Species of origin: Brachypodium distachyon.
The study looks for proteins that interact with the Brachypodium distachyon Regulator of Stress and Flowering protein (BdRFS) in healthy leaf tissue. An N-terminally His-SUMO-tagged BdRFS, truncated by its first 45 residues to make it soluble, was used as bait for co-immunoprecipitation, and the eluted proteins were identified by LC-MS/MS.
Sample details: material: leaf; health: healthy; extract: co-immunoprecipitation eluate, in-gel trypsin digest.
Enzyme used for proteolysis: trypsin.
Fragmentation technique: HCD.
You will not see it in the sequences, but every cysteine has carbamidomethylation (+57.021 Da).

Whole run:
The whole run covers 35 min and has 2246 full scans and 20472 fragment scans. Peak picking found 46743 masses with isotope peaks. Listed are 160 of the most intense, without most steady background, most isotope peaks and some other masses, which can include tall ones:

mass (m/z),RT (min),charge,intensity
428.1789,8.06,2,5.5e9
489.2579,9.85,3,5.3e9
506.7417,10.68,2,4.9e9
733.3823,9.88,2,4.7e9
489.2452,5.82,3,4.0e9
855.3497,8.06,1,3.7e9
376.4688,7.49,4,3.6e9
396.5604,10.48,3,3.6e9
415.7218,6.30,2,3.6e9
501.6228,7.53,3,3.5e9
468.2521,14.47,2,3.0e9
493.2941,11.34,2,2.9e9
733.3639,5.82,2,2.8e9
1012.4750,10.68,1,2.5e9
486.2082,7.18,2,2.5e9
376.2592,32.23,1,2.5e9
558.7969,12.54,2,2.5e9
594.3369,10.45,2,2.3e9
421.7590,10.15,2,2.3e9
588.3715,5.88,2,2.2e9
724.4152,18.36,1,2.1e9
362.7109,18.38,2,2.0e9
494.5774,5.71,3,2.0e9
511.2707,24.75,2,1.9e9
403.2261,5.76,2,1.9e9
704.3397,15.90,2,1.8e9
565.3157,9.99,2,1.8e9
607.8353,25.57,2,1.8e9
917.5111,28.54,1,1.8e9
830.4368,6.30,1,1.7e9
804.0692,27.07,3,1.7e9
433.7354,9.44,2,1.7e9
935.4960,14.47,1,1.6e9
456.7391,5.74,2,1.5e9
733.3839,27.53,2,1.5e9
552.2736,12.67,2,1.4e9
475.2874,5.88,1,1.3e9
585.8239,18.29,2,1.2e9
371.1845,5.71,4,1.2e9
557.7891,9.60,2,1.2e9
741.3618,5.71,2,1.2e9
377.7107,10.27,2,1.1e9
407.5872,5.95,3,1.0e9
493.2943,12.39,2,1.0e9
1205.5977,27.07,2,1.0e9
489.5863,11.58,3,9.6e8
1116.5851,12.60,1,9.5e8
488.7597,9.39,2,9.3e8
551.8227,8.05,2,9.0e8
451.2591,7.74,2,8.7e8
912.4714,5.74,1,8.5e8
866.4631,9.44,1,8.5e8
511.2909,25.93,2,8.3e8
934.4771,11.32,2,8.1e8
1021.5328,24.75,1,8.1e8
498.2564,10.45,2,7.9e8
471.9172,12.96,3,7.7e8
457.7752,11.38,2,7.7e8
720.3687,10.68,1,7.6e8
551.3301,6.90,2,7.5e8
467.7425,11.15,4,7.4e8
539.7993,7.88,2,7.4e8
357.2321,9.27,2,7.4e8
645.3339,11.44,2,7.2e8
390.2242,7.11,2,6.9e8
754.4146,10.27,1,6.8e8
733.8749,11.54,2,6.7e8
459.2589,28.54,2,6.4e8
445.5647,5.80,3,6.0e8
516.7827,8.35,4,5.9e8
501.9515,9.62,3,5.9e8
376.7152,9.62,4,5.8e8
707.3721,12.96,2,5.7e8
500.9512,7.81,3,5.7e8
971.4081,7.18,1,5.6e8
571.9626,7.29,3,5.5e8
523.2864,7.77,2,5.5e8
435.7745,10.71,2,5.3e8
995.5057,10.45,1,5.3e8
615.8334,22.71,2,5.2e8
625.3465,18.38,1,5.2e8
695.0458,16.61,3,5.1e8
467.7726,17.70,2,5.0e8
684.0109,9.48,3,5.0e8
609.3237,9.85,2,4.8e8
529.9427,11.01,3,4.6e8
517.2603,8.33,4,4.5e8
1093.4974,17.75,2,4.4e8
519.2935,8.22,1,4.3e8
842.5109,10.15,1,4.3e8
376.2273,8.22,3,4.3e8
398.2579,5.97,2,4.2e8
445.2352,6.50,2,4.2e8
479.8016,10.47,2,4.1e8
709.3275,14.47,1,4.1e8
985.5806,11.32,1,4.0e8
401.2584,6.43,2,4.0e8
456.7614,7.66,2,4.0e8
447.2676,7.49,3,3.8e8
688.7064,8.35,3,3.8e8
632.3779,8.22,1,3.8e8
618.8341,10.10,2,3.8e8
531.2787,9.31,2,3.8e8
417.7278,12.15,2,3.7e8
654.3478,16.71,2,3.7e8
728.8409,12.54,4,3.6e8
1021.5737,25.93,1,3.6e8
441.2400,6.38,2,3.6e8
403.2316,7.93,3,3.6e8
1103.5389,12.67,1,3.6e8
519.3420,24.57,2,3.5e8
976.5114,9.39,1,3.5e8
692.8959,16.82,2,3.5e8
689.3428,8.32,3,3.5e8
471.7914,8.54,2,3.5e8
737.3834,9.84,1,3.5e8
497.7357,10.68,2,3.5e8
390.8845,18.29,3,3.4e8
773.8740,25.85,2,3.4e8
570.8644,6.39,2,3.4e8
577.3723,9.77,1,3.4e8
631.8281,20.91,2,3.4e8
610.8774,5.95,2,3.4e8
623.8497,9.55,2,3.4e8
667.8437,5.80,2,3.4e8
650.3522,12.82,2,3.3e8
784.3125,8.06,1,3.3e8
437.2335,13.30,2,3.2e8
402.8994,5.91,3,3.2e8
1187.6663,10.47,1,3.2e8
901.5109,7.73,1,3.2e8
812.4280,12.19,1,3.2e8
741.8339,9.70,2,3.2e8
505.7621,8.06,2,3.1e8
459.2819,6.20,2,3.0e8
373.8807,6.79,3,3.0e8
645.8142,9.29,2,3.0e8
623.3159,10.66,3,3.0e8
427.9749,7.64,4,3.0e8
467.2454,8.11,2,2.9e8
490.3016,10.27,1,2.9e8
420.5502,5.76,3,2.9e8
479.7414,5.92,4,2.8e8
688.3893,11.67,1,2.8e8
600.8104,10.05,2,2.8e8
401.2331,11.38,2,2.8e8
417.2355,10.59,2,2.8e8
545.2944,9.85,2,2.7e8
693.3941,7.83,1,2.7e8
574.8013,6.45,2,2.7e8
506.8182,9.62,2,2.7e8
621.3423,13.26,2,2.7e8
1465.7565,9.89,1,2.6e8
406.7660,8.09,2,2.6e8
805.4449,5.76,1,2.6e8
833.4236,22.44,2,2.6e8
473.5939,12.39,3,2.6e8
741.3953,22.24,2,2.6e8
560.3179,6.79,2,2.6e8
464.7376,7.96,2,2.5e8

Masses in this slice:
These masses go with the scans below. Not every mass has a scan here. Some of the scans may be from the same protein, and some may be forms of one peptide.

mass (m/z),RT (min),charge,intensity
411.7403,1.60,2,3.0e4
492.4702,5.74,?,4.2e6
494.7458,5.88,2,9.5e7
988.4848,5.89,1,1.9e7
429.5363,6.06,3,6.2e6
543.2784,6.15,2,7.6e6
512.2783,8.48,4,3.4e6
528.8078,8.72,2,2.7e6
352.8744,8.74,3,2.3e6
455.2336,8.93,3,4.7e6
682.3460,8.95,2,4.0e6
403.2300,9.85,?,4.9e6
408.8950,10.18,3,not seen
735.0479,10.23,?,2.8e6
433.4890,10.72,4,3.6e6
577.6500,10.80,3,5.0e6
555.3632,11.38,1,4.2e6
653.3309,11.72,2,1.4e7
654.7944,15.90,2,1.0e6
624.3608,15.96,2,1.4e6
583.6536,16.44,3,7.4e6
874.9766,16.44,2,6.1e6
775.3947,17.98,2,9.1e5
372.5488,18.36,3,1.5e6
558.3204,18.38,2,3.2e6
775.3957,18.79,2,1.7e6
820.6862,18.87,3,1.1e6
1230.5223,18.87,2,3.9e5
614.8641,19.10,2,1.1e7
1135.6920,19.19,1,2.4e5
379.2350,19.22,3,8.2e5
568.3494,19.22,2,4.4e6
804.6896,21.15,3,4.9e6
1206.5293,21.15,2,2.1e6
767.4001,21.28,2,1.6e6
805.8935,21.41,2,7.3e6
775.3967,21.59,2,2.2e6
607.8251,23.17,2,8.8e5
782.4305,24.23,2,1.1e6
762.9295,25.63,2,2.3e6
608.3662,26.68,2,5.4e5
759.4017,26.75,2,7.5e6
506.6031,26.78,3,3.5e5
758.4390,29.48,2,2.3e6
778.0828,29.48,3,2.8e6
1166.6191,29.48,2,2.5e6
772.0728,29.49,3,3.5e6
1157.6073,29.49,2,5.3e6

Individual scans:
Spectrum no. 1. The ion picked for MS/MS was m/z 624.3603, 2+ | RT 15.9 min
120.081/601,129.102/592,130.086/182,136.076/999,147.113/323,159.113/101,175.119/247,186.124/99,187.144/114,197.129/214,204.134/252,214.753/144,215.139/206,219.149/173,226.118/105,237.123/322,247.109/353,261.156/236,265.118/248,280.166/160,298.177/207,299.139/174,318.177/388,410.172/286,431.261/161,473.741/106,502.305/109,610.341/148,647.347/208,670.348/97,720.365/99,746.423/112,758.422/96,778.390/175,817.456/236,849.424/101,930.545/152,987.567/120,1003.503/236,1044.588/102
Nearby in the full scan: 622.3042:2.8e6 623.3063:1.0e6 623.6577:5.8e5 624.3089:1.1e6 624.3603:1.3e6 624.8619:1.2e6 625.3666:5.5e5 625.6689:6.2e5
Match: FRETVLALGGGK
Posterior probability: 0.99
Source protein: oligopeptidase A (LOC100843578, A0A2K2D639)
Peak annotations: 120.081 -> imm F, 129.102 -> y1-H2O, 130.086 -> y1-NH3, 147.113 -> y1, 186.124 -> y2-H2O, 204.134 -> y2, 261.156 -> y3, 318.177 -> y4, 431.261 -> y5, 502.305 -> y6, 746.423 -> b6, 817.456 -> b7, 930.545 -> b8, 987.567 -> b9, 1044.588 -> b10
Likely interfering peptide: VFGPAMSTNVAR (2+, m/z 625.32): 175.119 -> y1, 647.347 -> y6, 778.390 -> y7, 849.424 -> y8, 1003.503 -> y10

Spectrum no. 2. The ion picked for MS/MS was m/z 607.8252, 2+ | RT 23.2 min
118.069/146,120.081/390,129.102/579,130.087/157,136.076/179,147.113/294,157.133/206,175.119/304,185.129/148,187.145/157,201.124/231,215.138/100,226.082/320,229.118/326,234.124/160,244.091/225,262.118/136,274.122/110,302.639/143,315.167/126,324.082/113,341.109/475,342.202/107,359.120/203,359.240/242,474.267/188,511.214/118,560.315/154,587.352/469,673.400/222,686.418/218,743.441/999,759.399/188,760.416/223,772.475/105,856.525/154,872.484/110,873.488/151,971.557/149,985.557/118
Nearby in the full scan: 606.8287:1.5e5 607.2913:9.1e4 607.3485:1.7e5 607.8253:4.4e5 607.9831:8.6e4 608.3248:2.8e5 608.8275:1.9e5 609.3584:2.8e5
Match: ENDLGVLDLAR
Posterior probability: 0.99
Source protein: Cysteine proteinase inhibitor (LOC100841412, I1HSK6)
Peak annotations: 157.133 -> internal-LA-CO, 175.119 -> y1, 185.129 -> internal-LA, 201.124 -> internal-DL-CO, 226.082 -> b2-H2O, 229.118 -> internal-DL, 244.091 -> b2, 341.109 -> b3-H2O, 342.202 -> internal-LDL, 359.120 -> b3, 359.240 -> y3, 474.267 -> y4, 511.214 -> b5-H2O, 587.352 -> y5, 686.418 -> y6, 743.441 -> y7, 856.525 -> y8, 971.557 -> y9

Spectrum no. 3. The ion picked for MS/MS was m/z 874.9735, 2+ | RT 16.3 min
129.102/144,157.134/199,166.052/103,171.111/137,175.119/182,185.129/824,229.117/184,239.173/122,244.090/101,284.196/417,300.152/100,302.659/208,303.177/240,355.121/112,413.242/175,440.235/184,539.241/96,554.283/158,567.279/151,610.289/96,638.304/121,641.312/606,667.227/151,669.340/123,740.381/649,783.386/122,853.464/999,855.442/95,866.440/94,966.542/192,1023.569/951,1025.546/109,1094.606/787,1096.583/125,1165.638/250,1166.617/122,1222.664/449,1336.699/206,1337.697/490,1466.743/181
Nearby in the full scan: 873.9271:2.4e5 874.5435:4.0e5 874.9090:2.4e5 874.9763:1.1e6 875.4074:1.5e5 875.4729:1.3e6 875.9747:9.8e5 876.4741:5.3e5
Match: LAVENGAAGIIVSNHGAR
Posterior probability: 0.99
Source protein: a variant or close relative of (S)-2-hydroxy-acid oxidase (LOC100842068, I1GMI4)
Peak annotations: 157.134 -> a2, 171.111 -> internal-AV, 175.119 -> y1, 185.129 -> b2, 229.117 -> internal-VE, 284.196 -> b3, 303.177 -> y3, 413.242 -> b4, 440.235 -> y4, 554.283 -> y5, 567.279 -> b6-NH3, 641.312 -> y6, 740.381 -> y7, 853.464 -> y8, 966.542 -> y9, 1023.569 -> y10, 1094.606 -> y11, 1165.638 -> y12, 1222.664 -> y13, 1336.699 -> y14

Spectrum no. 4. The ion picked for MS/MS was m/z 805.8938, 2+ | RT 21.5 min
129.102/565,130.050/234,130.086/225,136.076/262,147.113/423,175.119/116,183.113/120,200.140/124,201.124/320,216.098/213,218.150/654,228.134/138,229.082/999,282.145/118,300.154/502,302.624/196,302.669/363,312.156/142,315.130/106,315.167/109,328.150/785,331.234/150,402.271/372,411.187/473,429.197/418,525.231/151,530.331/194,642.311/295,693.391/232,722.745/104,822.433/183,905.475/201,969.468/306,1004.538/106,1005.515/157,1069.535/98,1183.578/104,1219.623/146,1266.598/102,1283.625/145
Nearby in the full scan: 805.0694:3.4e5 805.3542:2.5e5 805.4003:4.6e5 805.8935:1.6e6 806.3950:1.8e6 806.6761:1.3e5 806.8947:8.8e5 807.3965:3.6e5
Match: (+42.01)-GEVTNVM(+15.99)EYQAIAK
Posterior probability: 0.99
Source protein: (S)-2-hydroxy-acid oxidase (LOC100842068, I1GMI4)
Peak annotations: 129.102 -> y1-H2O, 130.086 -> y1-NH3, 136.076 -> imm Y, 147.113 -> y1, 200.140 -> y2-H2O, 201.124 -> y2-NH3, 216.098 -> internal-TN, 218.150 -> y2, 229.082 -> b2, 300.154 -> a3, 315.167 -> internal-VTN, 328.150 -> b3, 331.234 -> y3, 402.271 -> y4, 411.187 -> b4-H2O, 429.197 -> b4, 525.231 -> b5-H2O, 530.331 -> y5, 642.311 -> b6, 693.391 -> y6, 822.433 -> y7, 905.475 -> y8-CH4SO, 969.468 -> y8, 1004.538 -> y9-CH4SO, 1219.623 -> y11-CH4SO, 1266.598 -> y11-NH3, 1283.625 -> y11

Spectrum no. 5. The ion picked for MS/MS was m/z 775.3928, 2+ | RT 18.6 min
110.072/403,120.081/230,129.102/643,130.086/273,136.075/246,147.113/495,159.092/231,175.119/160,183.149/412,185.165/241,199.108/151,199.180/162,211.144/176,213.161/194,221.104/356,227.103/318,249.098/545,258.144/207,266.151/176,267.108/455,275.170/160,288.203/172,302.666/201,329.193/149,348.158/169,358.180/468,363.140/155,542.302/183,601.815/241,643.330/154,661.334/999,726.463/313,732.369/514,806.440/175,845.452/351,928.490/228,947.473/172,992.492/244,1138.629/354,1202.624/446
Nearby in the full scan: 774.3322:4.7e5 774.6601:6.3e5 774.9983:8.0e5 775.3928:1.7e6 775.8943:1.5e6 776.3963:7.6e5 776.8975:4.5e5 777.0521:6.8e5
Match: LSM(+15.99)PIM(+15.99)IAPSAMQK
Posterior probability: 0.99
Source protein: a variant or close relative of (S)-2-hydroxy-acid oxidase (LOC100842068, I1GMI4)
Peak annotations: 129.102 -> y1-H2O, 130.086 -> y1-NH3, 147.113 -> y1, 258.144 -> y2-NH3, 275.170 -> y2, 348.158 -> b3, 358.180 -> internal-M(+15.99)PI, 542.302 -> internal-PIM(+15.99)IA, 601.815 -> y11^2, 661.334 -> y6, 732.369 -> y7, 845.452 -> y8, 928.490 -> y9-CH4SO, 992.492 -> y9, 1138.629 -> y11-CH4SO, 1202.624 -> y11

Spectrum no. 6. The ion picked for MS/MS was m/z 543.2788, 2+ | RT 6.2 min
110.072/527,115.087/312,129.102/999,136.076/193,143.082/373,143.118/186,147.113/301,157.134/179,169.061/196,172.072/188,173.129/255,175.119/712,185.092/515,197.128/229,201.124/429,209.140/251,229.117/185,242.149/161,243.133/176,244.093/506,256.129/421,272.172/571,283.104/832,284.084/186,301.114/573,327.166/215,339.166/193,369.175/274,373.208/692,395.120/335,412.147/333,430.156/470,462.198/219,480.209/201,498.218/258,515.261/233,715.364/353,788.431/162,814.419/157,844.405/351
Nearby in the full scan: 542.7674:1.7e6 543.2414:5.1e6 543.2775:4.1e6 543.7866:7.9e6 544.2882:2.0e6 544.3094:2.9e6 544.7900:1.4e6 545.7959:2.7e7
Match: AAVEDVQPEK
Posterior probability: 0.99
Source protein: oligopeptidase A (LOC100843578, A0A2K2D639)
Peak annotations: 115.087 -> a2, 129.102 -> y1-H2O, 143.082 -> b2, 147.113 -> y1, 242.149 -> b3, 373.208 -> y3, 715.364 -> y6, 844.405 -> y7

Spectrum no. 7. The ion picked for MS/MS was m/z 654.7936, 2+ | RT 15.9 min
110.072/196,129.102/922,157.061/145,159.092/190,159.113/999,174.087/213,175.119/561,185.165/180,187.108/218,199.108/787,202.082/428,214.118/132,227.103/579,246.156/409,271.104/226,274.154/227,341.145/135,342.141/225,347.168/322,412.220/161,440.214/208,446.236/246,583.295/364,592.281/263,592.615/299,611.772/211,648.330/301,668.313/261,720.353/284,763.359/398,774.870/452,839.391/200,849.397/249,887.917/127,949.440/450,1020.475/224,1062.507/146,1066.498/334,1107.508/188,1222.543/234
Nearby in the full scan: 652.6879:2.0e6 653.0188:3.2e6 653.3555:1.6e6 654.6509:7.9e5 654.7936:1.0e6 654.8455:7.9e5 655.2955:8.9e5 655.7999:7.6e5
Match: NSSAWDSLSDAR
Posterior probability: 0.99
Source protein: oligopeptidase A (LOC100843578, A0A2K2D639)
Peak annotations: 159.092 -> imm W, 174.087 -> a2, 175.119 -> y1, 202.082 -> b2, 246.156 -> y2, 271.104 -> b3-H2O, 342.141 -> b4-H2O, 648.330 -> y6, 763.359 -> y7, 949.440 -> y8, 1020.475 -> y9, 1107.508 -> y10
Likely interfering peptide: SVPEGGVICNVEHHVGDR (3+, m/z 654.31): 187.108 -> b2, 347.168 -> y3, 446.236 -> y4, 583.295 -> y5, 720.353 -> y6, 849.397 -> y7, 1062.507 -> y9, 1222.543 -> y10

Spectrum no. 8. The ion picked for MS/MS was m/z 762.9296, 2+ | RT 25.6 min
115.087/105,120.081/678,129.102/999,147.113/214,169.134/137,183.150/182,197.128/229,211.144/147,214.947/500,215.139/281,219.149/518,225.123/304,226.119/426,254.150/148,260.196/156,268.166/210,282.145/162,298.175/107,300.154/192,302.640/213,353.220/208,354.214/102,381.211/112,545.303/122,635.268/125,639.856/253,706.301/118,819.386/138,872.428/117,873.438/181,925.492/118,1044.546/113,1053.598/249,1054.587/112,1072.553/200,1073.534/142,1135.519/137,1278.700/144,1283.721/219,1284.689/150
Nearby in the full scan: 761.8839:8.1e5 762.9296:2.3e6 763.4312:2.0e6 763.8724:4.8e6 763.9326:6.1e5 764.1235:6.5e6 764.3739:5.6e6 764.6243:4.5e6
Match: FVPQKFEEIFIK
Posterior probability: 0.90
Source protein: EF-hand domain-containing protein (LOC100843034, I1GZ91)
Peak annotations: 120.081 -> imm F, 129.102 -> y1-H2O, 147.113 -> y1, 219.149 -> a2, 260.196 -> y2, 354.214 -> internal-PQK, 381.211 -> y6-NH3^2, 639.856 -> y10^2, 925.492 -> y7, 1053.598 -> y8, 1278.700 -> y10
Likely interfering peptide: ELGVPIVM(+15.99)HDYLTGGFTANTTLAHYCR (4+, m/z 763.87): 300.154 -> b3, 635.268 -> y4, 819.386 -> y6, 1135.519 -> y9

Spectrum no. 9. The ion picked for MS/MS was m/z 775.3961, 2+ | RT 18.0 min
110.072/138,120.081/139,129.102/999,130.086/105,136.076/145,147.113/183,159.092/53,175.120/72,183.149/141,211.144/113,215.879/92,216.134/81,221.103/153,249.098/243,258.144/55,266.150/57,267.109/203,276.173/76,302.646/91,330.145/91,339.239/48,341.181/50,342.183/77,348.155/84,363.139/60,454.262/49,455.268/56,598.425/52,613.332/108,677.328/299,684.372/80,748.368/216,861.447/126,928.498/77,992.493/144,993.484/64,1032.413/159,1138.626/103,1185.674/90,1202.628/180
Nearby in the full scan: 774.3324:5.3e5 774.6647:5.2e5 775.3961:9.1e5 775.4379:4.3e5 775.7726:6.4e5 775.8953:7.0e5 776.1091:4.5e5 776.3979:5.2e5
Same precursor as scan 5. A modification may sit on another residue here, which would move the fragments between the two sites. Recurring here: scan 5's b3, y1, y9 and y11.
Match: LSM(+15.99)PIMIAPSAM(+15.99)QK
Posterior probability: 0.90
Source protein: a variant or close relative of (S)-2-hydroxy-acid oxidase (LOC100842068, I1GMI4)
Peak annotations: 129.102 -> y1-H2O, 130.086 -> y1-NH3, 147.113 -> y1, 258.144 -> y2-NH3, 330.145 -> b3-H2O, 342.183 -> internal-PIM, 348.155 -> b3, 455.268 -> internal-PIMI, 613.332 -> y6-CH4SO, 677.328 -> y6, 684.372 -> y7-CH4SO, 748.368 -> y7, 861.447 -> y8, 928.498 -> y9-CH4SO, 992.493 -> y9, 1138.626 -> y11-CH4SO, 1202.628 -> y11

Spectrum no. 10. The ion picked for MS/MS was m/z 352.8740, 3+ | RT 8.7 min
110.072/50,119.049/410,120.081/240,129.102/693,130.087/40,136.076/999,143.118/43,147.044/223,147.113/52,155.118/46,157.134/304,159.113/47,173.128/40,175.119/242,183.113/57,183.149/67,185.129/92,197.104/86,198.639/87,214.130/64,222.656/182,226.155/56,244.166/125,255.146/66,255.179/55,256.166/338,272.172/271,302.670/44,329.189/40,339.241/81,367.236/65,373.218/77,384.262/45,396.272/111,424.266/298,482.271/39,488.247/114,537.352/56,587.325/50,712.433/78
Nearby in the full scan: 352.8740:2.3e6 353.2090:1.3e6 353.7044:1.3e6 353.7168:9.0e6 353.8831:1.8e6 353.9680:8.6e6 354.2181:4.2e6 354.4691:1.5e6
Match: AIALTVDTPR
Posterior probability: 0.99
Source protein: (S)-2-hydroxy-acid oxidase (LOC100842068, I1GMI4)
Peak annotations: 157.134 -> a2, 175.119 -> y1, 185.129 -> b2, 255.146 -> y2-NH3, 256.166 -> b3, 272.172 -> y2, 373.218 -> y3, 488.247 -> y4

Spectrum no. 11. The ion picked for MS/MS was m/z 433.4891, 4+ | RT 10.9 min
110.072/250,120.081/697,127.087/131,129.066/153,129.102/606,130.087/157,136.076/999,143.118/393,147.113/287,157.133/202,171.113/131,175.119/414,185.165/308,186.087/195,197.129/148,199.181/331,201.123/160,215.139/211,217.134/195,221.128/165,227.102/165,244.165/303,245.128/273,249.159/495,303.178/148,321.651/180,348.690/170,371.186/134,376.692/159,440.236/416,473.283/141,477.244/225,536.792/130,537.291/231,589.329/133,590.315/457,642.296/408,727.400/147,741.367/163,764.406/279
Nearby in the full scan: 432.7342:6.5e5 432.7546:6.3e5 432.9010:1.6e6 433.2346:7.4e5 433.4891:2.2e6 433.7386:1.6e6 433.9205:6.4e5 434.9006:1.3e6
Match: LAVHSGAAGIIVSN(+0.98)HGAR
Posterior probability: 0.90
Source protein: (S)-2-hydroxy-acid oxidase (LOC100842068, I1GMI4)
Peak annotations: 110.072 -> imm H, 157.133 -> a2, 175.119 -> y1, 303.178 -> y3, 321.651 -> y6^2, 371.186 -> y7^2, 440.236 -> y4, 642.296 -> y6, 741.367 -> y7, 764.406 -> b9

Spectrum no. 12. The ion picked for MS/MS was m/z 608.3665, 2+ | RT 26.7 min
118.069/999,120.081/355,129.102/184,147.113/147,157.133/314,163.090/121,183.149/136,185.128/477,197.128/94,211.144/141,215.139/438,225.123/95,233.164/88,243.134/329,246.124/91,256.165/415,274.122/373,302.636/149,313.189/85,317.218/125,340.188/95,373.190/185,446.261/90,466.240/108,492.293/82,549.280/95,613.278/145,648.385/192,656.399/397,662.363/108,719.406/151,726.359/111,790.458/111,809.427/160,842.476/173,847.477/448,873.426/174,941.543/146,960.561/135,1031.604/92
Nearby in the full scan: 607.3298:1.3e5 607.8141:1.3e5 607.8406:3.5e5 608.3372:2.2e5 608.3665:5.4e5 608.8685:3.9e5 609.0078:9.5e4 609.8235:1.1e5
Match: ALALGAAGVFIGR
Posterior probability: 0.99
Source protein: a variant or close relative of (S)-2-hydroxy-acid oxidase (LOC100842068, I1GMI4)
Peak annotations: 120.081 -> imm F, 157.133 -> a2, 185.128 -> b2, 256.165 -> b3, 313.189 -> internal-ALGA, 492.293 -> y4, 648.385 -> y6, 790.458 -> y8, 847.477 -> y9, 960.561 -> y10, 1031.604 -> y11

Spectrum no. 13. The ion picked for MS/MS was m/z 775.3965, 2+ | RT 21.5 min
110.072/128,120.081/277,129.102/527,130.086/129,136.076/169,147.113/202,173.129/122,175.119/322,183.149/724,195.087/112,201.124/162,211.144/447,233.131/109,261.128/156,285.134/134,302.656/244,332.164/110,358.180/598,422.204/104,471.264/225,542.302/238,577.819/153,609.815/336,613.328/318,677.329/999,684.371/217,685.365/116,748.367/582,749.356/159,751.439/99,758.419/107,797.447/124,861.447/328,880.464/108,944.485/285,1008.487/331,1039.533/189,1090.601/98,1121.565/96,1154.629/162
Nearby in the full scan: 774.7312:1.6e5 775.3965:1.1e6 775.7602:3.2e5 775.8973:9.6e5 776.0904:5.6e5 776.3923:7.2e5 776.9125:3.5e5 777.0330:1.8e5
The same precursor as scan 9, but 4 min later. A modification may sit on another residue here, which would move the fragments between the two sites. The peaks in common include that scan's y1, y6, y7 and y8.
Match: LSMPIM(+15.99)IAPSAM(+15.99)QK
Posterior probability: 0.99
Source protein: a variant or close relative of (S)-2-hydroxy-acid oxidase (LOC100842068, I1GMI4)
Peak annotations: 129.102 -> y1-H2O, 130.086 -> y1-NH3, 147.113 -> y1, 173.129 -> a2, 201.124 -> b2, 332.164 -> b3, 358.180 -> internal-PIM(+15.99), 422.204 -> y3, 471.264 -> internal-PIM(+15.99)I, 542.302 -> b5, 577.819 -> y11-CH4SO^2, 609.815 -> y11^2, 613.328 -> y6-CH4SO, 677.329 -> y6, 684.371 -> y7-CH4SO, 748.367 -> y7, 797.447 -> y8-CH4SO, 861.447 -> y8, 944.485 -> y9-CH4SO, 1008.487 -> y9, 1039.533 -> b10-H2O, 1121.565 -> y10, 1154.629 -> y11-CH4SO

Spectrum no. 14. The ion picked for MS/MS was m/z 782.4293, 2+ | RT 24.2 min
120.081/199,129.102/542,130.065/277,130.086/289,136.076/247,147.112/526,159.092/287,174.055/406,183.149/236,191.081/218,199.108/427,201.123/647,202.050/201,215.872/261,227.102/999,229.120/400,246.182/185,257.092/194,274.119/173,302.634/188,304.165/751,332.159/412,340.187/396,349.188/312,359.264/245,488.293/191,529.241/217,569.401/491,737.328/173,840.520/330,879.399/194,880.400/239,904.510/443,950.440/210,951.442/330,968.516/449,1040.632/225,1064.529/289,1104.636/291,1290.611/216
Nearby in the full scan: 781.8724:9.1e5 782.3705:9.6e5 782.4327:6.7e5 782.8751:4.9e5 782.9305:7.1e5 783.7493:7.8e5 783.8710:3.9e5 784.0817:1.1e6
Match: W(+31.99)LQSITSM(+15.99)PILVK
Posterior probability: 0.90
Source protein: (S)-2-hydroxy-acid oxidase (LOC100842068, I1GMI4)
Peak annotations: 129.102 -> y1-H2O, 130.086 -> y1-NH3, 147.112 -> y1, 159.092 -> imm W, 191.081 -> a1, 246.182 -> y2, 304.165 -> a2, 332.159 -> b2, 359.264 -> y3, 529.241 -> b4-H2O, 569.401 -> y5, 840.520 -> y8-CH4SO, 904.510 -> y8, 1040.632 -> y10-CH4SO, 1104.636 -> y10

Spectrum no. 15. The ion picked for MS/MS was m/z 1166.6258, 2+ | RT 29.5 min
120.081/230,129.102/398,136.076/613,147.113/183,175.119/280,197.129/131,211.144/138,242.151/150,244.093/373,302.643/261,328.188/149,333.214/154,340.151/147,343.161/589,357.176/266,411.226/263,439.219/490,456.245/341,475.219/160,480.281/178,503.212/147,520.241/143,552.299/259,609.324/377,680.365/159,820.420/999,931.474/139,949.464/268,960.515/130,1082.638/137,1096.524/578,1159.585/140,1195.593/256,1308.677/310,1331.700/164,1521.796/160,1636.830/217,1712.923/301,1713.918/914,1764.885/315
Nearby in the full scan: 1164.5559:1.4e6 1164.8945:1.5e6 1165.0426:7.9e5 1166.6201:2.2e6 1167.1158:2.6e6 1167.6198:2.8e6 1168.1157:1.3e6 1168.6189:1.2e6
Match: QLDYVPATISALEEVVTAAQ(+0.98)GR
Posterior probability: 0.40
Alternatives: QLDYVPATISALEEVVTAAQGR picked at isotope +1 [0.10]; IVQDALDHVM(+15.99)VGRTTVVVAHR [0.05]
Source protein: (S)-2-hydroxy-acid oxidase (LOC100842068, I1GMI4), if the peptide is right
Peak annotations, taking the likeliest candidate: 136.076 -> imm Y, 175.119 -> y1, 242.151 -> b2, 328.188 -> internal-EVV, 340.151 -> b3-NH3, 357.176 -> b3, 475.219 -> internal-DYVP, 503.212 -> b4-NH3, 520.241 -> b4, 931.474 -> y9, 1159.585 -> b11, 1331.700 -> y13, 1713.918 -> y17

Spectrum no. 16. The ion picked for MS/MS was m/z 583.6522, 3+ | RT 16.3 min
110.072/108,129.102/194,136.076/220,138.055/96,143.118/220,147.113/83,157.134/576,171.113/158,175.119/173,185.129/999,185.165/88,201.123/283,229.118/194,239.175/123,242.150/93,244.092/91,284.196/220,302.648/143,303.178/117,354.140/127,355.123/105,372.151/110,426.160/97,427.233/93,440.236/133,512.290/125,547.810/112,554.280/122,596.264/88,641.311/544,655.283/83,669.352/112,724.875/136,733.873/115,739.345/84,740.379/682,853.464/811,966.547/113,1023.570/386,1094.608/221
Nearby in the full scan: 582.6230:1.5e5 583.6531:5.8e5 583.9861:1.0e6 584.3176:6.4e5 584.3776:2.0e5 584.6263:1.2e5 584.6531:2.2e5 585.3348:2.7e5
The same neutral mass as scan 3, in a different charge state and at about the same time. Recurring here: that scan's y4, y5, y6, y7, y8, y9, y10 and y11.
Match: LAVENGAAGIIVSNHGAR
Posterior probability: 0.99
Source protein: a variant or close relative of (S)-2-hydroxy-acid oxidase (LOC100842068, I1GMI4)
Peak annotations: 110.072 -> imm H, 143.118 -> internal-AV-CO, 157.134 -> a2, 171.113 -> internal-AV, 175.119 -> y1, 185.129 -> b2, 201.123 -> internal-VE-CO, 229.118 -> internal-VE, 242.150 -> internal-AGI, 244.092 -> internal-EN, 284.196 -> b3, 303.178 -> y3, 372.151 -> internal-ENGA, 427.233 -> y8^2, 440.236 -> y4, 512.290 -> y10^2, 547.810 -> y11^2, 554.280 -> y5, 641.311 -> y6, 740.379 -> y7, 853.464 -> y8, 966.547 -> y9, 1023.570 -> y10, 1094.608 -> y11

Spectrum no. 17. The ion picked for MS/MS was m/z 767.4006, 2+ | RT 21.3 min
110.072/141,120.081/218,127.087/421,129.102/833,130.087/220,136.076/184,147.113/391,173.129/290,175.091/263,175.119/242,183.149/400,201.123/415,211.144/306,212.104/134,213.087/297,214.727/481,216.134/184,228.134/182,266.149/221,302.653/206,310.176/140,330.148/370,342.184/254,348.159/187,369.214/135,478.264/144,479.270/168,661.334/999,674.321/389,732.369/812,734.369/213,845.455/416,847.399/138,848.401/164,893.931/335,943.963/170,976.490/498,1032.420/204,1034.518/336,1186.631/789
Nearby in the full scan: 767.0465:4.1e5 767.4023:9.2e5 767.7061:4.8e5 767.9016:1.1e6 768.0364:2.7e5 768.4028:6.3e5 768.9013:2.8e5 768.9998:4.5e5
Relative to scan 5, this peptide measures about 15.98 Da lighter. Recurring here: scan 5's b3, y1, y6, y7 and y8. Shifted by that mass: that scan's y9 to 976.490, y11 to 1186.631.
Match: LSM(+15.99)PIMIAPSAMQK
Posterior probability: 0.99
Source protein: a variant or close relative of (S)-2-hydroxy-acid oxidase (LOC100842068, I1GMI4)
Peak annotations: 129.102 -> y1-H2O, 130.087 -> y1-NH3, 147.113 -> y1, 173.129 -> a2, 183.149 -> internal-PI-CO, 201.123 -> b2, 211.144 -> internal-PI, 330.148 -> b3-H2O, 342.184 -> internal-PIM, 348.159 -> b3, 369.214 -> internal-IAPS, 661.334 -> y6, 732.369 -> y7, 845.455 -> y8, 976.490 -> y9, 1186.631 -> y11

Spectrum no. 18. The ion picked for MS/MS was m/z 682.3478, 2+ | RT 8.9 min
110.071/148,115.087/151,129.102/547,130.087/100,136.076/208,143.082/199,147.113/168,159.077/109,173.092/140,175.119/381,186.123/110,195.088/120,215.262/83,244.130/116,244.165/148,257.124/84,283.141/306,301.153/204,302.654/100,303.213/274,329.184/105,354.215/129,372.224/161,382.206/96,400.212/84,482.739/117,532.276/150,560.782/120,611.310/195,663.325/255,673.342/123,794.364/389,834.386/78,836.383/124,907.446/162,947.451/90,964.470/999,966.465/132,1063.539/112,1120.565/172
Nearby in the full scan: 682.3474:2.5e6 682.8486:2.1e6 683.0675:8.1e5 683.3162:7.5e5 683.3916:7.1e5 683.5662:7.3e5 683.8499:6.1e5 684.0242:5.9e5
Match: AATGVGLMMNDRK
Posterior probability: 0.99
Source protein: S-(hydroxymethyl)glutathione dehydrogenase (LOC100828897, I1IDV1)
Peak annotations: 115.087 -> a2, 129.102 -> y1-H2O, 130.087 -> y1-NH3, 143.082 -> b2, 147.113 -> y1, 159.077 -> internal-TG, 173.092 -> internal-AT, 244.130 -> b3, 283.141 -> b4-H2O, 301.153 -> b4, 303.213 -> y2, 329.184 -> internal-ATGV, 372.224 -> a5, 382.206 -> b5-H2O, 400.212 -> b5, 482.739 -> y8^2, 532.276 -> y4, 560.782 -> y10^2, 611.310 -> y11^2, 663.325 -> y5, 673.342 -> parent-H2O^2, 794.364 -> y6, 907.446 -> y7, 947.451 -> y8-NH3, 964.470 -> y8, 1063.539 -> y9, 1120.565 -> y10

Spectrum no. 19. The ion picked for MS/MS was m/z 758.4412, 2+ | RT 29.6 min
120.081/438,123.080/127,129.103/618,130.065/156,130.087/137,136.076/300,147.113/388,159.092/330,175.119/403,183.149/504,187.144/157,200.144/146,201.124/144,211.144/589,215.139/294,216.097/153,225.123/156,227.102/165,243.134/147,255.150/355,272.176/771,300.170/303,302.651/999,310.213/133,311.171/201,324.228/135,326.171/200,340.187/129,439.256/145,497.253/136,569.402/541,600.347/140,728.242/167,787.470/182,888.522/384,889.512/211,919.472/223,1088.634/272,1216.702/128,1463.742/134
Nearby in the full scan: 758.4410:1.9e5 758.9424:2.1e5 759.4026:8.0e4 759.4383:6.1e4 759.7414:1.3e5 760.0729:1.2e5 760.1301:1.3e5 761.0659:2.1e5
Match: WLQSITSMPILVK
Posterior probability: 0.90
Source protein: (S)-2-hydroxy-acid oxidase (LOC100842068, I1GMI4)
Peak annotations: 129.103 -> y1-H2O, 130.087 -> y1-NH3, 147.113 -> y1, 159.092 -> imm W, 272.176 -> a2, 300.170 -> b2, 324.228 -> internal-PIL, 497.253 -> b4-H2O, 569.402 -> y5, 787.470 -> y7, 888.522 -> y8, 1088.634 -> y10, 1216.702 -> y11

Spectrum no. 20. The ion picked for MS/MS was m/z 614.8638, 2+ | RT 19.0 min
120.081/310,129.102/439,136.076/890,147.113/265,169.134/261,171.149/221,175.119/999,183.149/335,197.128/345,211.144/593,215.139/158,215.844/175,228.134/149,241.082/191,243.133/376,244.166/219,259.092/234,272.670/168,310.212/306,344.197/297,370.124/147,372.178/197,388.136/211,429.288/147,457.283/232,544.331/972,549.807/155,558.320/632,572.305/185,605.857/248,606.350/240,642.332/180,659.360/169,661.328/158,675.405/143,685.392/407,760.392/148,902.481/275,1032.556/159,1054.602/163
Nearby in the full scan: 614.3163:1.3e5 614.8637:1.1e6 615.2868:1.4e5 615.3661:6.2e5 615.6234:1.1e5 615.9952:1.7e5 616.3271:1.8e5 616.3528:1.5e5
Match: LPVFLDGGVRR
Posterior probability: 0.50
Alternatives: IPVFLDGGVRR [0.50]
Source protein: (S)-2-hydroxy-acid oxidase (LOC100842068, I1GMI4)
Peak annotations, taking the likeliest candidate: 120.081 -> imm F, 169.134 -> internal-PV-CO, 175.119 -> y1, 183.149 -> a2, 197.128 -> internal-PV, 211.144 -> b2, 272.670 -> y5^2, 310.212 -> b3, 344.197 -> internal-PVF, 429.288 -> a4, 457.283 -> b4, 544.331 -> y5, 549.807 -> y10-NH3^2, 558.320 -> y10^2, 572.305 -> internal-PVFLD, 605.857 -> parent-H2O^2, 606.350 -> parent-NH3^2, 642.332 -> y6-NH3, 659.360 -> y6, 685.392 -> b6, 902.481 -> y8-NH3, 1054.602 -> b10

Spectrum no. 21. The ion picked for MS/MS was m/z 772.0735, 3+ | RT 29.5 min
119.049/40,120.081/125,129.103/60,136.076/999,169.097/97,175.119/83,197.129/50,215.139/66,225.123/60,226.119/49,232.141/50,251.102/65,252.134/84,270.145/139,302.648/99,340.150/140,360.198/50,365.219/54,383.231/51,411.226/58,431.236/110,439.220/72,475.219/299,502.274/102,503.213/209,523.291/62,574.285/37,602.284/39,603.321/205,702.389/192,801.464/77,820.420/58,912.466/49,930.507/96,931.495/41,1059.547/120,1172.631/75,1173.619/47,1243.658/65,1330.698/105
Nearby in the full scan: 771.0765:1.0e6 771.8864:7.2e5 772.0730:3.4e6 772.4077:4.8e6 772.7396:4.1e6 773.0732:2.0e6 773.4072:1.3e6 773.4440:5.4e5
Match: (-17.03)-QLDYVPATISALEEVVTAAQGR
Posterior probability: 0.99
Source protein: (S)-2-hydroxy-acid oxidase (LOC100842068, I1GMI4)
Peak annotations: 136.076 -> imm Y, 169.097 -> internal-PA, 175.119 -> y1, 197.129 -> a2, 215.139 -> internal-TI, 225.123 -> b2, 232.141 -> y2, 252.134 -> internal-PAT-H2O, 270.145 -> internal-PAT, 340.150 -> b3, 360.198 -> y3, 383.231 -> internal-PATI, 431.236 -> y4, 475.219 -> a4, 502.274 -> y5, 503.213 -> b4, 574.285 -> a5, 602.284 -> b5, 603.321 -> y6, 702.389 -> y7, 801.464 -> y8, 930.507 -> y9, 1059.547 -> y10, 1172.631 -> y11, 1243.658 -> y12, 1330.698 -> y13

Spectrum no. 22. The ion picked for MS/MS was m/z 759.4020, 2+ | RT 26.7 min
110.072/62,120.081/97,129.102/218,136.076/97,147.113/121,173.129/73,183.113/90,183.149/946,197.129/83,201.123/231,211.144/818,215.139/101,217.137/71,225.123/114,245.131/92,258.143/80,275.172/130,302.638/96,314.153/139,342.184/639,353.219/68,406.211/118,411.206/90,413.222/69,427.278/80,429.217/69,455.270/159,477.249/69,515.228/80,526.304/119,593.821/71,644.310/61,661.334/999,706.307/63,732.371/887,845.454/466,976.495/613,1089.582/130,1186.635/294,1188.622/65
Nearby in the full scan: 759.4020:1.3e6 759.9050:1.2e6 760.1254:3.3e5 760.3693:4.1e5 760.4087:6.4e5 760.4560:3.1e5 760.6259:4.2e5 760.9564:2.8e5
Compared with scan 17, this peptide measures about 16.00 Da lighter. Shared peaks include that scan's b2, y1, y6, y7, y8, y9 and y11.
Match: LSMPIMIAPSAMQK
Posterior probability: 0.99
Source protein: a variant or close relative of (S)-2-hydroxy-acid oxidase (LOC100842068, I1GMI4)
Peak annotations: 129.102 -> y1-H2O, 147.113 -> y1, 173.129 -> a2, 183.113 -> b2-H2O, 183.149 -> internal-PI-CO, 201.123 -> b2, 211.144 -> internal-PI, 217.137 -> internal-IM-CO, 245.131 -> internal-IM, 258.143 -> y2-NH3, 275.172 -> y2, 314.153 -> b3-H2O, 342.184 -> internal-MPI, 406.211 -> y3, 411.206 -> b4-H2O, 413.222 -> internal-MIAP, 429.217 -> b4, 455.270 -> internal-PIMI, 477.249 -> y4, 515.228 -> internal-PSAMQ, 526.304 -> internal-PIMIA, 593.821 -> y11^2, 644.310 -> y6-NH3, 661.334 -> y6, 732.371 -> y7, 845.454 -> y8, 976.495 -> y9, 1089.582 -> y10, 1186.635 -> y11

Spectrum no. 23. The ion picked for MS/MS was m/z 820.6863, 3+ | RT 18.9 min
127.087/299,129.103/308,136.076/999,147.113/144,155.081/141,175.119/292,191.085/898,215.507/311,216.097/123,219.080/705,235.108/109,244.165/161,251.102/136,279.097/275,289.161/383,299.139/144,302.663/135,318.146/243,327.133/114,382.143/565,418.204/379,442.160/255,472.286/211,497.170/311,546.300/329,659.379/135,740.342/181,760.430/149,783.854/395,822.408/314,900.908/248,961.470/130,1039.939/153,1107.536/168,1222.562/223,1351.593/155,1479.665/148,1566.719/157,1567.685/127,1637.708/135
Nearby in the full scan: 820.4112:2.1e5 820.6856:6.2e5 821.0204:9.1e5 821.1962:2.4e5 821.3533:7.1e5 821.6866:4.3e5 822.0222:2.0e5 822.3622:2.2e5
Match: M(+15.99)AYDYYASGAEDEW(+31.99)TLKENR
Posterior probability: 0.90
Source protein: (S)-2-hydroxy-acid oxidase (LOC100842068, I1GMI4)
Peak annotations: 136.076 -> imm Y, 155.081 -> b2-CH4SO, 175.119 -> y1, 191.085 -> a2, 216.097 -> internal-ASG, 219.080 -> b2, 235.108 -> internal-AY, 251.102 -> internal-YD-CO, 279.097 -> internal-YD, 289.161 -> y2, 299.139 -> internal-YY-CO, 318.146 -> b3-CH4SO, 327.133 -> internal-YY, 382.143 -> b3, 418.204 -> y3, 442.160 -> internal-YDY, 497.170 -> b4, 546.300 -> y4, 659.379 -> y5, 740.342 -> y12^2, 760.430 -> y6, 783.854 -> y13^2, 900.908 -> y15^2, 961.470 -> y7-NH3, 1039.939 -> y17^2, 1107.536 -> y8, 1222.562 -> y9, 1351.593 -> y10, 1479.665 -> y12, 1566.719 -> y13, 1637.708 -> y14

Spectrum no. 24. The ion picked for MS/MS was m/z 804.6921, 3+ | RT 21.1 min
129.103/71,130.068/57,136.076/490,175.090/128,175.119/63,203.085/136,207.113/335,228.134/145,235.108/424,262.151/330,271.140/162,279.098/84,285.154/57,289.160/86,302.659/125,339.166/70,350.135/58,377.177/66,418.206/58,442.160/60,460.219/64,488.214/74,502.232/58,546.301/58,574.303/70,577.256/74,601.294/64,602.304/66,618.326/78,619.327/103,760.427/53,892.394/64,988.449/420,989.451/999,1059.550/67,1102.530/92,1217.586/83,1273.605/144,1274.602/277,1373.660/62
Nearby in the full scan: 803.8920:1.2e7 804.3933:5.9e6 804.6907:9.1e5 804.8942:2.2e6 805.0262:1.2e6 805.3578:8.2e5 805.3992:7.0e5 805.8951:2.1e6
Compared with scan 23, the neutral mass is about 47.98 Da lighter. The peaks in common include scan 23's y1, y2, y3, y4 and y6.
Match: MAYDYYASGAEDEWTLKENR
Posterior probability: 0.90
Source protein: (S)-2-hydroxy-acid oxidase (LOC100842068, I1GMI4)
Peak annotations: 136.076 -> imm Y, 175.090 -> a2, 175.119 -> y1, 203.085 -> b2, 289.160 -> y2, 418.206 -> y3, 546.301 -> y4, 760.427 -> y6

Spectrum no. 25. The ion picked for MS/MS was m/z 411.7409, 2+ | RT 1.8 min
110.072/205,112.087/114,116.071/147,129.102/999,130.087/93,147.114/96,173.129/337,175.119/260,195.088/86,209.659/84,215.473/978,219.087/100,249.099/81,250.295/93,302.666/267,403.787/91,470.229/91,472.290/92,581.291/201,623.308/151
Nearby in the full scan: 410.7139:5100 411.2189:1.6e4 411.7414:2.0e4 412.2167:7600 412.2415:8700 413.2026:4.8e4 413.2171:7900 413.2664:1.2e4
Match: unknown

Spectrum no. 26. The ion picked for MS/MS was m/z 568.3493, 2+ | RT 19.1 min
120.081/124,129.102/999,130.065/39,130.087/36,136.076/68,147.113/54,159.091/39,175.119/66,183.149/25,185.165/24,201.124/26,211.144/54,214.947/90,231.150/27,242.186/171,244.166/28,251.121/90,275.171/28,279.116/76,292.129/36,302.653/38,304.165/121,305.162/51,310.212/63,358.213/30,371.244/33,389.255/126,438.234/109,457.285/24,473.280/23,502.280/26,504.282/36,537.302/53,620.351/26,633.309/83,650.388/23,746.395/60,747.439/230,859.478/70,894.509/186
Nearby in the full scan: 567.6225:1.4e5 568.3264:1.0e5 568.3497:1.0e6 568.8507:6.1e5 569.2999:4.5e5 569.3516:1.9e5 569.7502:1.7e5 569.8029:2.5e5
Match: IKFPLVYQK
Posterior probability: 0.99
Source protein: 60S ribosomal protein L18a (LOC100825205, I1HQ72)
Peak annotations: 120.081 -> imm F, 129.102 -> y1-H2O, 130.087 -> y1-NH3, 136.076 -> imm Y, 147.113 -> y1, 242.186 -> b2, 275.171 -> y2, 310.212 -> internal-PLV, 358.213 -> internal-FPL, 371.244 -> b3-H2O, 389.255 -> b3, 438.234 -> y3, 504.282 -> internal-LVYQ, 537.302 -> y4, 650.388 -> y5, 747.439 -> y6, 894.509 -> y7

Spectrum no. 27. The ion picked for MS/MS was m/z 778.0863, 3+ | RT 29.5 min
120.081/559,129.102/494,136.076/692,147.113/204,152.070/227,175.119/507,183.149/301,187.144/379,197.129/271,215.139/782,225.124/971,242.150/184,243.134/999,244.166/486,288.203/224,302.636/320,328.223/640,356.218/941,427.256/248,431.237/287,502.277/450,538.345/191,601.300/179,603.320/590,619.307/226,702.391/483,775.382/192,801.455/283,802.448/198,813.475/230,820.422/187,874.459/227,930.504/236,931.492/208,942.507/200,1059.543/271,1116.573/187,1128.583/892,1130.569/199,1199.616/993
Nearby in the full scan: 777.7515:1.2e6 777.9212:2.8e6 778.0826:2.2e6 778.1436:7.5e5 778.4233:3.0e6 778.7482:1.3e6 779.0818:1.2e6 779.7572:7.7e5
Match: QLDYVPATISALEEVVTAAQGR picked at isotope +1
Posterior probability: 0.90
Source protein: (S)-2-hydroxy-acid oxidase (LOC100842068, I1GMI4)
Peak annotations: 136.076 -> imm Y, 175.119 -> y1, 225.124 -> b2-NH3, 242.150 -> b2, 431.237 -> y4, 502.277 -> y5, 601.300 -> b5-H2O, 603.320 -> y6, 619.307 -> b5, 702.391 -> y7, 801.455 -> y8, 930.504 -> y9, 1059.543 -> y10

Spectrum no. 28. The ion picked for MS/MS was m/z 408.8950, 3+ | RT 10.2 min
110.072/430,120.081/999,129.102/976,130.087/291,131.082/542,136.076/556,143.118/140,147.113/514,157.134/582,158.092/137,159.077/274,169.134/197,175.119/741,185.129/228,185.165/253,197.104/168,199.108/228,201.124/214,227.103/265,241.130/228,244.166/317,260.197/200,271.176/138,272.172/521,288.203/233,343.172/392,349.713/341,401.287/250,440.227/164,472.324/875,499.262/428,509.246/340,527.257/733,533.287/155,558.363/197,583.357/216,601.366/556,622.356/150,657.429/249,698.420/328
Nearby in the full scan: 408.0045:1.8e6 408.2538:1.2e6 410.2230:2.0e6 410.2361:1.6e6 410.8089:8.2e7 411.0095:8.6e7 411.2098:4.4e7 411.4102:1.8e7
Match: GREPSPEALLR
Posterior probability: 0.99
Source protein: oligopeptidase A (LOC100843578, A0A2K2D639)
Peak annotations: 158.092 -> y1-NH3, 175.119 -> y1, 197.104 -> b2-NH3, 271.176 -> y2-NH3, 288.203 -> y2, 343.172 -> b3, 349.713 -> y6^2, 401.287 -> y3, 440.227 -> b4, 472.324 -> y4, 499.262 -> a5, 509.246 -> b5-H2O, 527.257 -> b5, 583.357 -> y5-H2O, 601.366 -> y5, 698.420 -> y6

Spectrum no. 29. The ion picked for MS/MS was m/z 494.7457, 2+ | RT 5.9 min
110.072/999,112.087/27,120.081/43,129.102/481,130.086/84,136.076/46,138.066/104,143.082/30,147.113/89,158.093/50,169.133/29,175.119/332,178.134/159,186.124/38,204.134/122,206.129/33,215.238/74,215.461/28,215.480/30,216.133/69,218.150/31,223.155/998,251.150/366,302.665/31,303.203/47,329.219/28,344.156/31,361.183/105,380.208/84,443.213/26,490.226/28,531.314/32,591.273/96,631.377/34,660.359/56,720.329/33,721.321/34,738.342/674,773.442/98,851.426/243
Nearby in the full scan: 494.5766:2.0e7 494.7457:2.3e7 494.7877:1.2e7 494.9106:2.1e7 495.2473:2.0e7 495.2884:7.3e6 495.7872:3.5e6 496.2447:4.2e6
Match: HIFTEADR
Posterior probability: 0.99
Source protein: (S)-2-hydroxy-acid oxidase (LOC100842068, I1GMI4)
Peak annotations: 110.072 -> imm H, 112.087 -> imm R-NH3, 120.081 -> imm F, 158.093 -> y1-NH3, 175.119 -> y1, 223.155 -> a2, 251.150 -> b2, 344.156 -> y3-NH3, 361.183 -> y3, 380.208 -> b3-H2O, 490.226 -> y4, 591.273 -> y5, 720.329 -> y6-H2O, 721.321 -> y6-NH3, 738.342 -> y6, 851.426 -> y7
Likely interfering peptide: SKIEAELAK (2+, m/z 494.79): 147.113 -> y1, 216.133 -> b2, 218.150 -> y2, 329.219 -> b3, 531.314 -> y5, 660.359 -> y6, 773.442 -> y7

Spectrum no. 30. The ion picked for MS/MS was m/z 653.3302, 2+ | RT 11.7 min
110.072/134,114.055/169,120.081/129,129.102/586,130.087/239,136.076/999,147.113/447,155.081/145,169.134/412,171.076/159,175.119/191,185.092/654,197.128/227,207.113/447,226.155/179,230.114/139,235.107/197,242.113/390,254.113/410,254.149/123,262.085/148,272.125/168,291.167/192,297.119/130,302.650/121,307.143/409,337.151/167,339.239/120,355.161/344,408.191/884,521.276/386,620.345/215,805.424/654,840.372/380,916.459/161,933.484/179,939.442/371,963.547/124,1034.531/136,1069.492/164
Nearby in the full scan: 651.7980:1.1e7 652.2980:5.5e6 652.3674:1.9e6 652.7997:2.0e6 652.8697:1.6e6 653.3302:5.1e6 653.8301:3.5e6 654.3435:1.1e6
Match: (+42.01)-AASTQGQVITCK
Posterior probability: 0.99
Source protein: S-(hydroxymethyl)glutathione dehydrogenase (LOC100828897, I1IDV1)
Peak annotations: 114.055 -> b1, 129.102 -> y1-H2O, 130.087 -> y1-NH3, 147.113 -> y1, 185.092 -> b2, 230.114 -> internal-TQ, 254.113 -> b3-H2O, 262.085 -> internal-TC, 272.125 -> b3, 307.143 -> y2, 355.161 -> b4-H2O, 408.191 -> y3, 521.276 -> y4, 620.345 -> y5, 805.424 -> y7, 916.459 -> y8-NH3, 933.484 -> y8, 1034.531 -> y9

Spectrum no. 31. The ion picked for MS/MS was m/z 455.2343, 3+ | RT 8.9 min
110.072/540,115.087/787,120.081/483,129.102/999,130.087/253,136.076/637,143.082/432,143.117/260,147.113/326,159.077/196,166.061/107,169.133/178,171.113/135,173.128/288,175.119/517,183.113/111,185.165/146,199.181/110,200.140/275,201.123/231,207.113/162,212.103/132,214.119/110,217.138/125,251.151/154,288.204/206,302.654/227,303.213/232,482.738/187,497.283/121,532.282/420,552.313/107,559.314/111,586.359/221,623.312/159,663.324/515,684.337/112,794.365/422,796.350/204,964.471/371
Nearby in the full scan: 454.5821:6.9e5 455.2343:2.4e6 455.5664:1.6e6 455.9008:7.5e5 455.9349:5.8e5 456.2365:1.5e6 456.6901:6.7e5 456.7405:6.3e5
Same neutral mass as scan 18, in a different charge state and at about the same time. The peaks in common include that scan's b2, y1, y2, y4, y5, y6, y8 and y8^2.
Match: AATGVGLMMNDRK
Posterior probability: 0.99
Source protein: S-(hydroxymethyl)glutathione dehydrogenase (LOC100828897, I1IDV1)
Peak annotations: 115.087 -> a2, 129.102 -> y1-H2O, 130.087 -> y1-NH3, 143.082 -> b2, 147.113 -> y1, 214.119 -> internal-GVG, 303.213 -> y2, 482.738 -> y8^2, 532.282 -> y4, 552.313 -> b7-H2O, 663.324 -> y5, 794.365 -> y6, 964.471 -> y8

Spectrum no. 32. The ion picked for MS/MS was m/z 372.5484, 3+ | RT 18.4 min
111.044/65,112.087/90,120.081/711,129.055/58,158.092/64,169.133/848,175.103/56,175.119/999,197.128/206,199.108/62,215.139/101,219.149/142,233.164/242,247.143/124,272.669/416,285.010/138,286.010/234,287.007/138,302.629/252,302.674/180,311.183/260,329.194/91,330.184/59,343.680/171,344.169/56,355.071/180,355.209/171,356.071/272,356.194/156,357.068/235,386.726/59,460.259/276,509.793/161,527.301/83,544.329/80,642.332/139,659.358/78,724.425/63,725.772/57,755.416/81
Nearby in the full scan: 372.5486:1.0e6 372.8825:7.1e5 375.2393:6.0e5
Match: PVFLDGGVRR
Posterior probability: 0.99
Source protein: (S)-2-hydroxy-acid oxidase (LOC100842068, I1GMI4)
Peak annotations: 112.087 -> imm R-NH3, 120.081 -> imm F, 158.092 -> y1-NH3, 169.133 -> a2, 175.119 -> y1, 197.128 -> b2, 219.149 -> internal-VF-CO, 247.143 -> internal-VF, 272.669 -> y5^2, 330.184 -> y6^2, 386.726 -> y7^2, 460.259 -> y8^2, 509.793 -> y9^2, 527.301 -> y5-NH3, 544.329 -> y5, 642.332 -> y6-NH3, 659.358 -> y6, 755.416 -> y7-NH3

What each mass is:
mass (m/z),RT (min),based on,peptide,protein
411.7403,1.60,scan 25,unlabelled,-
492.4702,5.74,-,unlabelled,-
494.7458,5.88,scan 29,HIFTEADR,(S)-2-hydroxy-acid oxidase (I1GMI4)
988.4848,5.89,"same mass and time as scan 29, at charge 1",HIFTEADR,(S)-2-hydroxy-acid oxidase (I1GMI4)
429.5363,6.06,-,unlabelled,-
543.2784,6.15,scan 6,AAVEDVQPEK,oligopeptidase A (A0A2K2D639)
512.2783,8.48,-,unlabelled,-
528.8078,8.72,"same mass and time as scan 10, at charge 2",AIALTVDTPR,(S)-2-hydroxy-acid oxidase (I1GMI4)
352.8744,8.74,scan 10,AIALTVDTPR,(S)-2-hydroxy-acid oxidase (I1GMI4)
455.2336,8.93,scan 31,AATGVGLMMNDRK,S-(hydroxymethyl)glutathione dehydrogenase (I1IDV1)
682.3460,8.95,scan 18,AATGVGLMMNDRK,S-(hydroxymethyl)glutathione dehydrogenase (I1IDV1)
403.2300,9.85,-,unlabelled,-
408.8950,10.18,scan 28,GREPSPEALLR,oligopeptidase A (A0A2K2D639)
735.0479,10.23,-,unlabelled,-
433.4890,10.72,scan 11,LAVHSGAAGIIVSN(+0.98)HGAR,(S)-2-hydroxy-acid oxidase (I1GMI4)
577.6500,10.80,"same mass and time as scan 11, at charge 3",LAVHSGAAGIIVSN(+0.98)HGAR,(S)-2-hydroxy-acid oxidase (I1GMI4)
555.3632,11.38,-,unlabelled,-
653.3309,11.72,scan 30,(+42.01)-AASTQGQVITCK,S-(hydroxymethyl)glutathione dehydrogenase (I1IDV1)
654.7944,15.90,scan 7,NSSAWDSLSDAR,oligopeptidase A (A0A2K2D639)
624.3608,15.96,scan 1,FRETVLALGGGK,oligopeptidase A (A0A2K2D639)
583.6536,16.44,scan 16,LAVENGAAGIIVSNHGAR,a variant or close relative of (S)-2-hydroxy-acid oxidase (I1GMI4)
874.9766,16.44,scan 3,LAVENGAAGIIVSNHGAR,a variant or close relative of (S)-2-hydroxy-acid oxidase (I1GMI4)
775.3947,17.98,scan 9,LSM(+15.99)PIMIAPSAM(+15.99)QK,a variant or close relative of (S)-2-hydroxy-acid oxidase (I1GMI4)
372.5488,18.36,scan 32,PVFLDGGVRR,(S)-2-hydroxy-acid oxidase (I1GMI4)
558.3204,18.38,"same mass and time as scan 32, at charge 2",PVFLDGGVRR,(S)-2-hydroxy-acid oxidase (I1GMI4)
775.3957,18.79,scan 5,LSM(+15.99)PIM(+15.99)IAPSAMQK,a variant or close relative of (S)-2-hydroxy-acid oxidase (I1GMI4)
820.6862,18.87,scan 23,M(+15.99)AYDYYASGAEDEW(+31.99)TLKENR,(S)-2-hydroxy-acid oxidase (I1GMI4)
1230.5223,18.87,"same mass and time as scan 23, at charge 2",M(+15.99)AYDYYASGAEDEW(+31.99)TLKENR,(S)-2-hydroxy-acid oxidase (I1GMI4)
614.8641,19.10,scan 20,LPVFLDGGVRR (I or L uncertain),(S)-2-hydroxy-acid oxidase (I1GMI4)
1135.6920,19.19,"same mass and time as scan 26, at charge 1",IKFPLVYQK,60S ribosomal protein L18a (I1HQ72)
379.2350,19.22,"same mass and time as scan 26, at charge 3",IKFPLVYQK,60S ribosomal protein L18a (I1HQ72)
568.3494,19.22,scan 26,IKFPLVYQK,60S ribosomal protein L18a (I1HQ72)
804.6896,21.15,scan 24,MAYDYYASGAEDEWTLKENR,(S)-2-hydroxy-acid oxidase (I1GMI4)
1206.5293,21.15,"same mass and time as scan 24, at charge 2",MAYDYYASGAEDEWTLKENR,(S)-2-hydroxy-acid oxidase (I1GMI4)
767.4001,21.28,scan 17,LSM(+15.99)PIMIAPSAMQK,a variant or close relative of (S)-2-hydroxy-acid oxidase (I1GMI4)
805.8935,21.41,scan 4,(+42.01)-GEVTNVM(+15.99)EYQAIAK,(S)-2-hydroxy-acid oxidase (I1GMI4)
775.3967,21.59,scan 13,LSMPIM(+15.99)IAPSAM(+15.99)QK,a variant or close relative of (S)-2-hydroxy-acid oxidase (I1GMI4)
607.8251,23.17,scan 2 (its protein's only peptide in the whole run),ENDLGVLDLAR,Cysteine proteinase inhibitor (I1HSK6) (rests on one peptide)
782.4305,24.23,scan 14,W(+31.99)LQSITSM(+15.99)PILVK,(S)-2-hydroxy-acid oxidase (I1GMI4)
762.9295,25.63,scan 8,FVPQKFEEIFIK,EF-hand domain-containing protein (I1GZ91)
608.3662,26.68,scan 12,ALALGAAGVFIGR,a variant or close relative of (S)-2-hydroxy-acid oxidase (I1GMI4)
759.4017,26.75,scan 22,LSMPIMIAPSAMQK,a variant or close relative of (S)-2-hydroxy-acid oxidase (I1GMI4)
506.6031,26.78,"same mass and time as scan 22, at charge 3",LSMPIMIAPSAMQK,a variant or close relative of (S)-2-hydroxy-acid oxidase (I1GMI4)
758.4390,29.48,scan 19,WLQSITSMPILVK,(S)-2-hydroxy-acid oxidase (I1GMI4)
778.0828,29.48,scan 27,QLDYVPATISALEEVVTAAQGR picked at isotope +1,(S)-2-hydroxy-acid oxidase (I1GMI4)
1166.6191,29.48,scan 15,QLDYVPATISALEEVVTAAQ(+0.98)GR (only a guess),"(S)-2-hydroxy-acid oxidase (I1GMI4), if the peptide is right"
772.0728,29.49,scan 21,(-17.03)-QLDYVPATISALEEVVTAAQGR,(S)-2-hydroxy-acid oxidase (I1GMI4)
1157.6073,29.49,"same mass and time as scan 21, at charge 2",(-17.03)-QLDYVPATISALEEVVTAAQGR,(S)-2-hydroxy-acid oxidase (I1GMI4)

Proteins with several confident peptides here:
- Scans 1, 6, 7 and 28: 4 peptides of oligopeptidase A (LOC100843578, A0A2K2D639). These scans cover residues 171-180, 202-213, 741-752 and 763-773 of its 782 residues.
- Scans 3, 4, 5, 9, 10, 11, 12, 13, 14, 16, 17, 19, 20, 21, 22, 23, 24, 27, 29 and 32: 12 peptides of (S)-2-hydroxy-acid oxidase (LOC100842068, I1GMI4) or of its close relatives. Scan 15 may belong here too.
- Scans 18, 30 and 31: 2 peptides of S-(hydroxymethyl)glutathione dehydrogenase (LOC100828897, I1IDV1). These scans cover residues 2-13 and 120-132 of its 381 residues.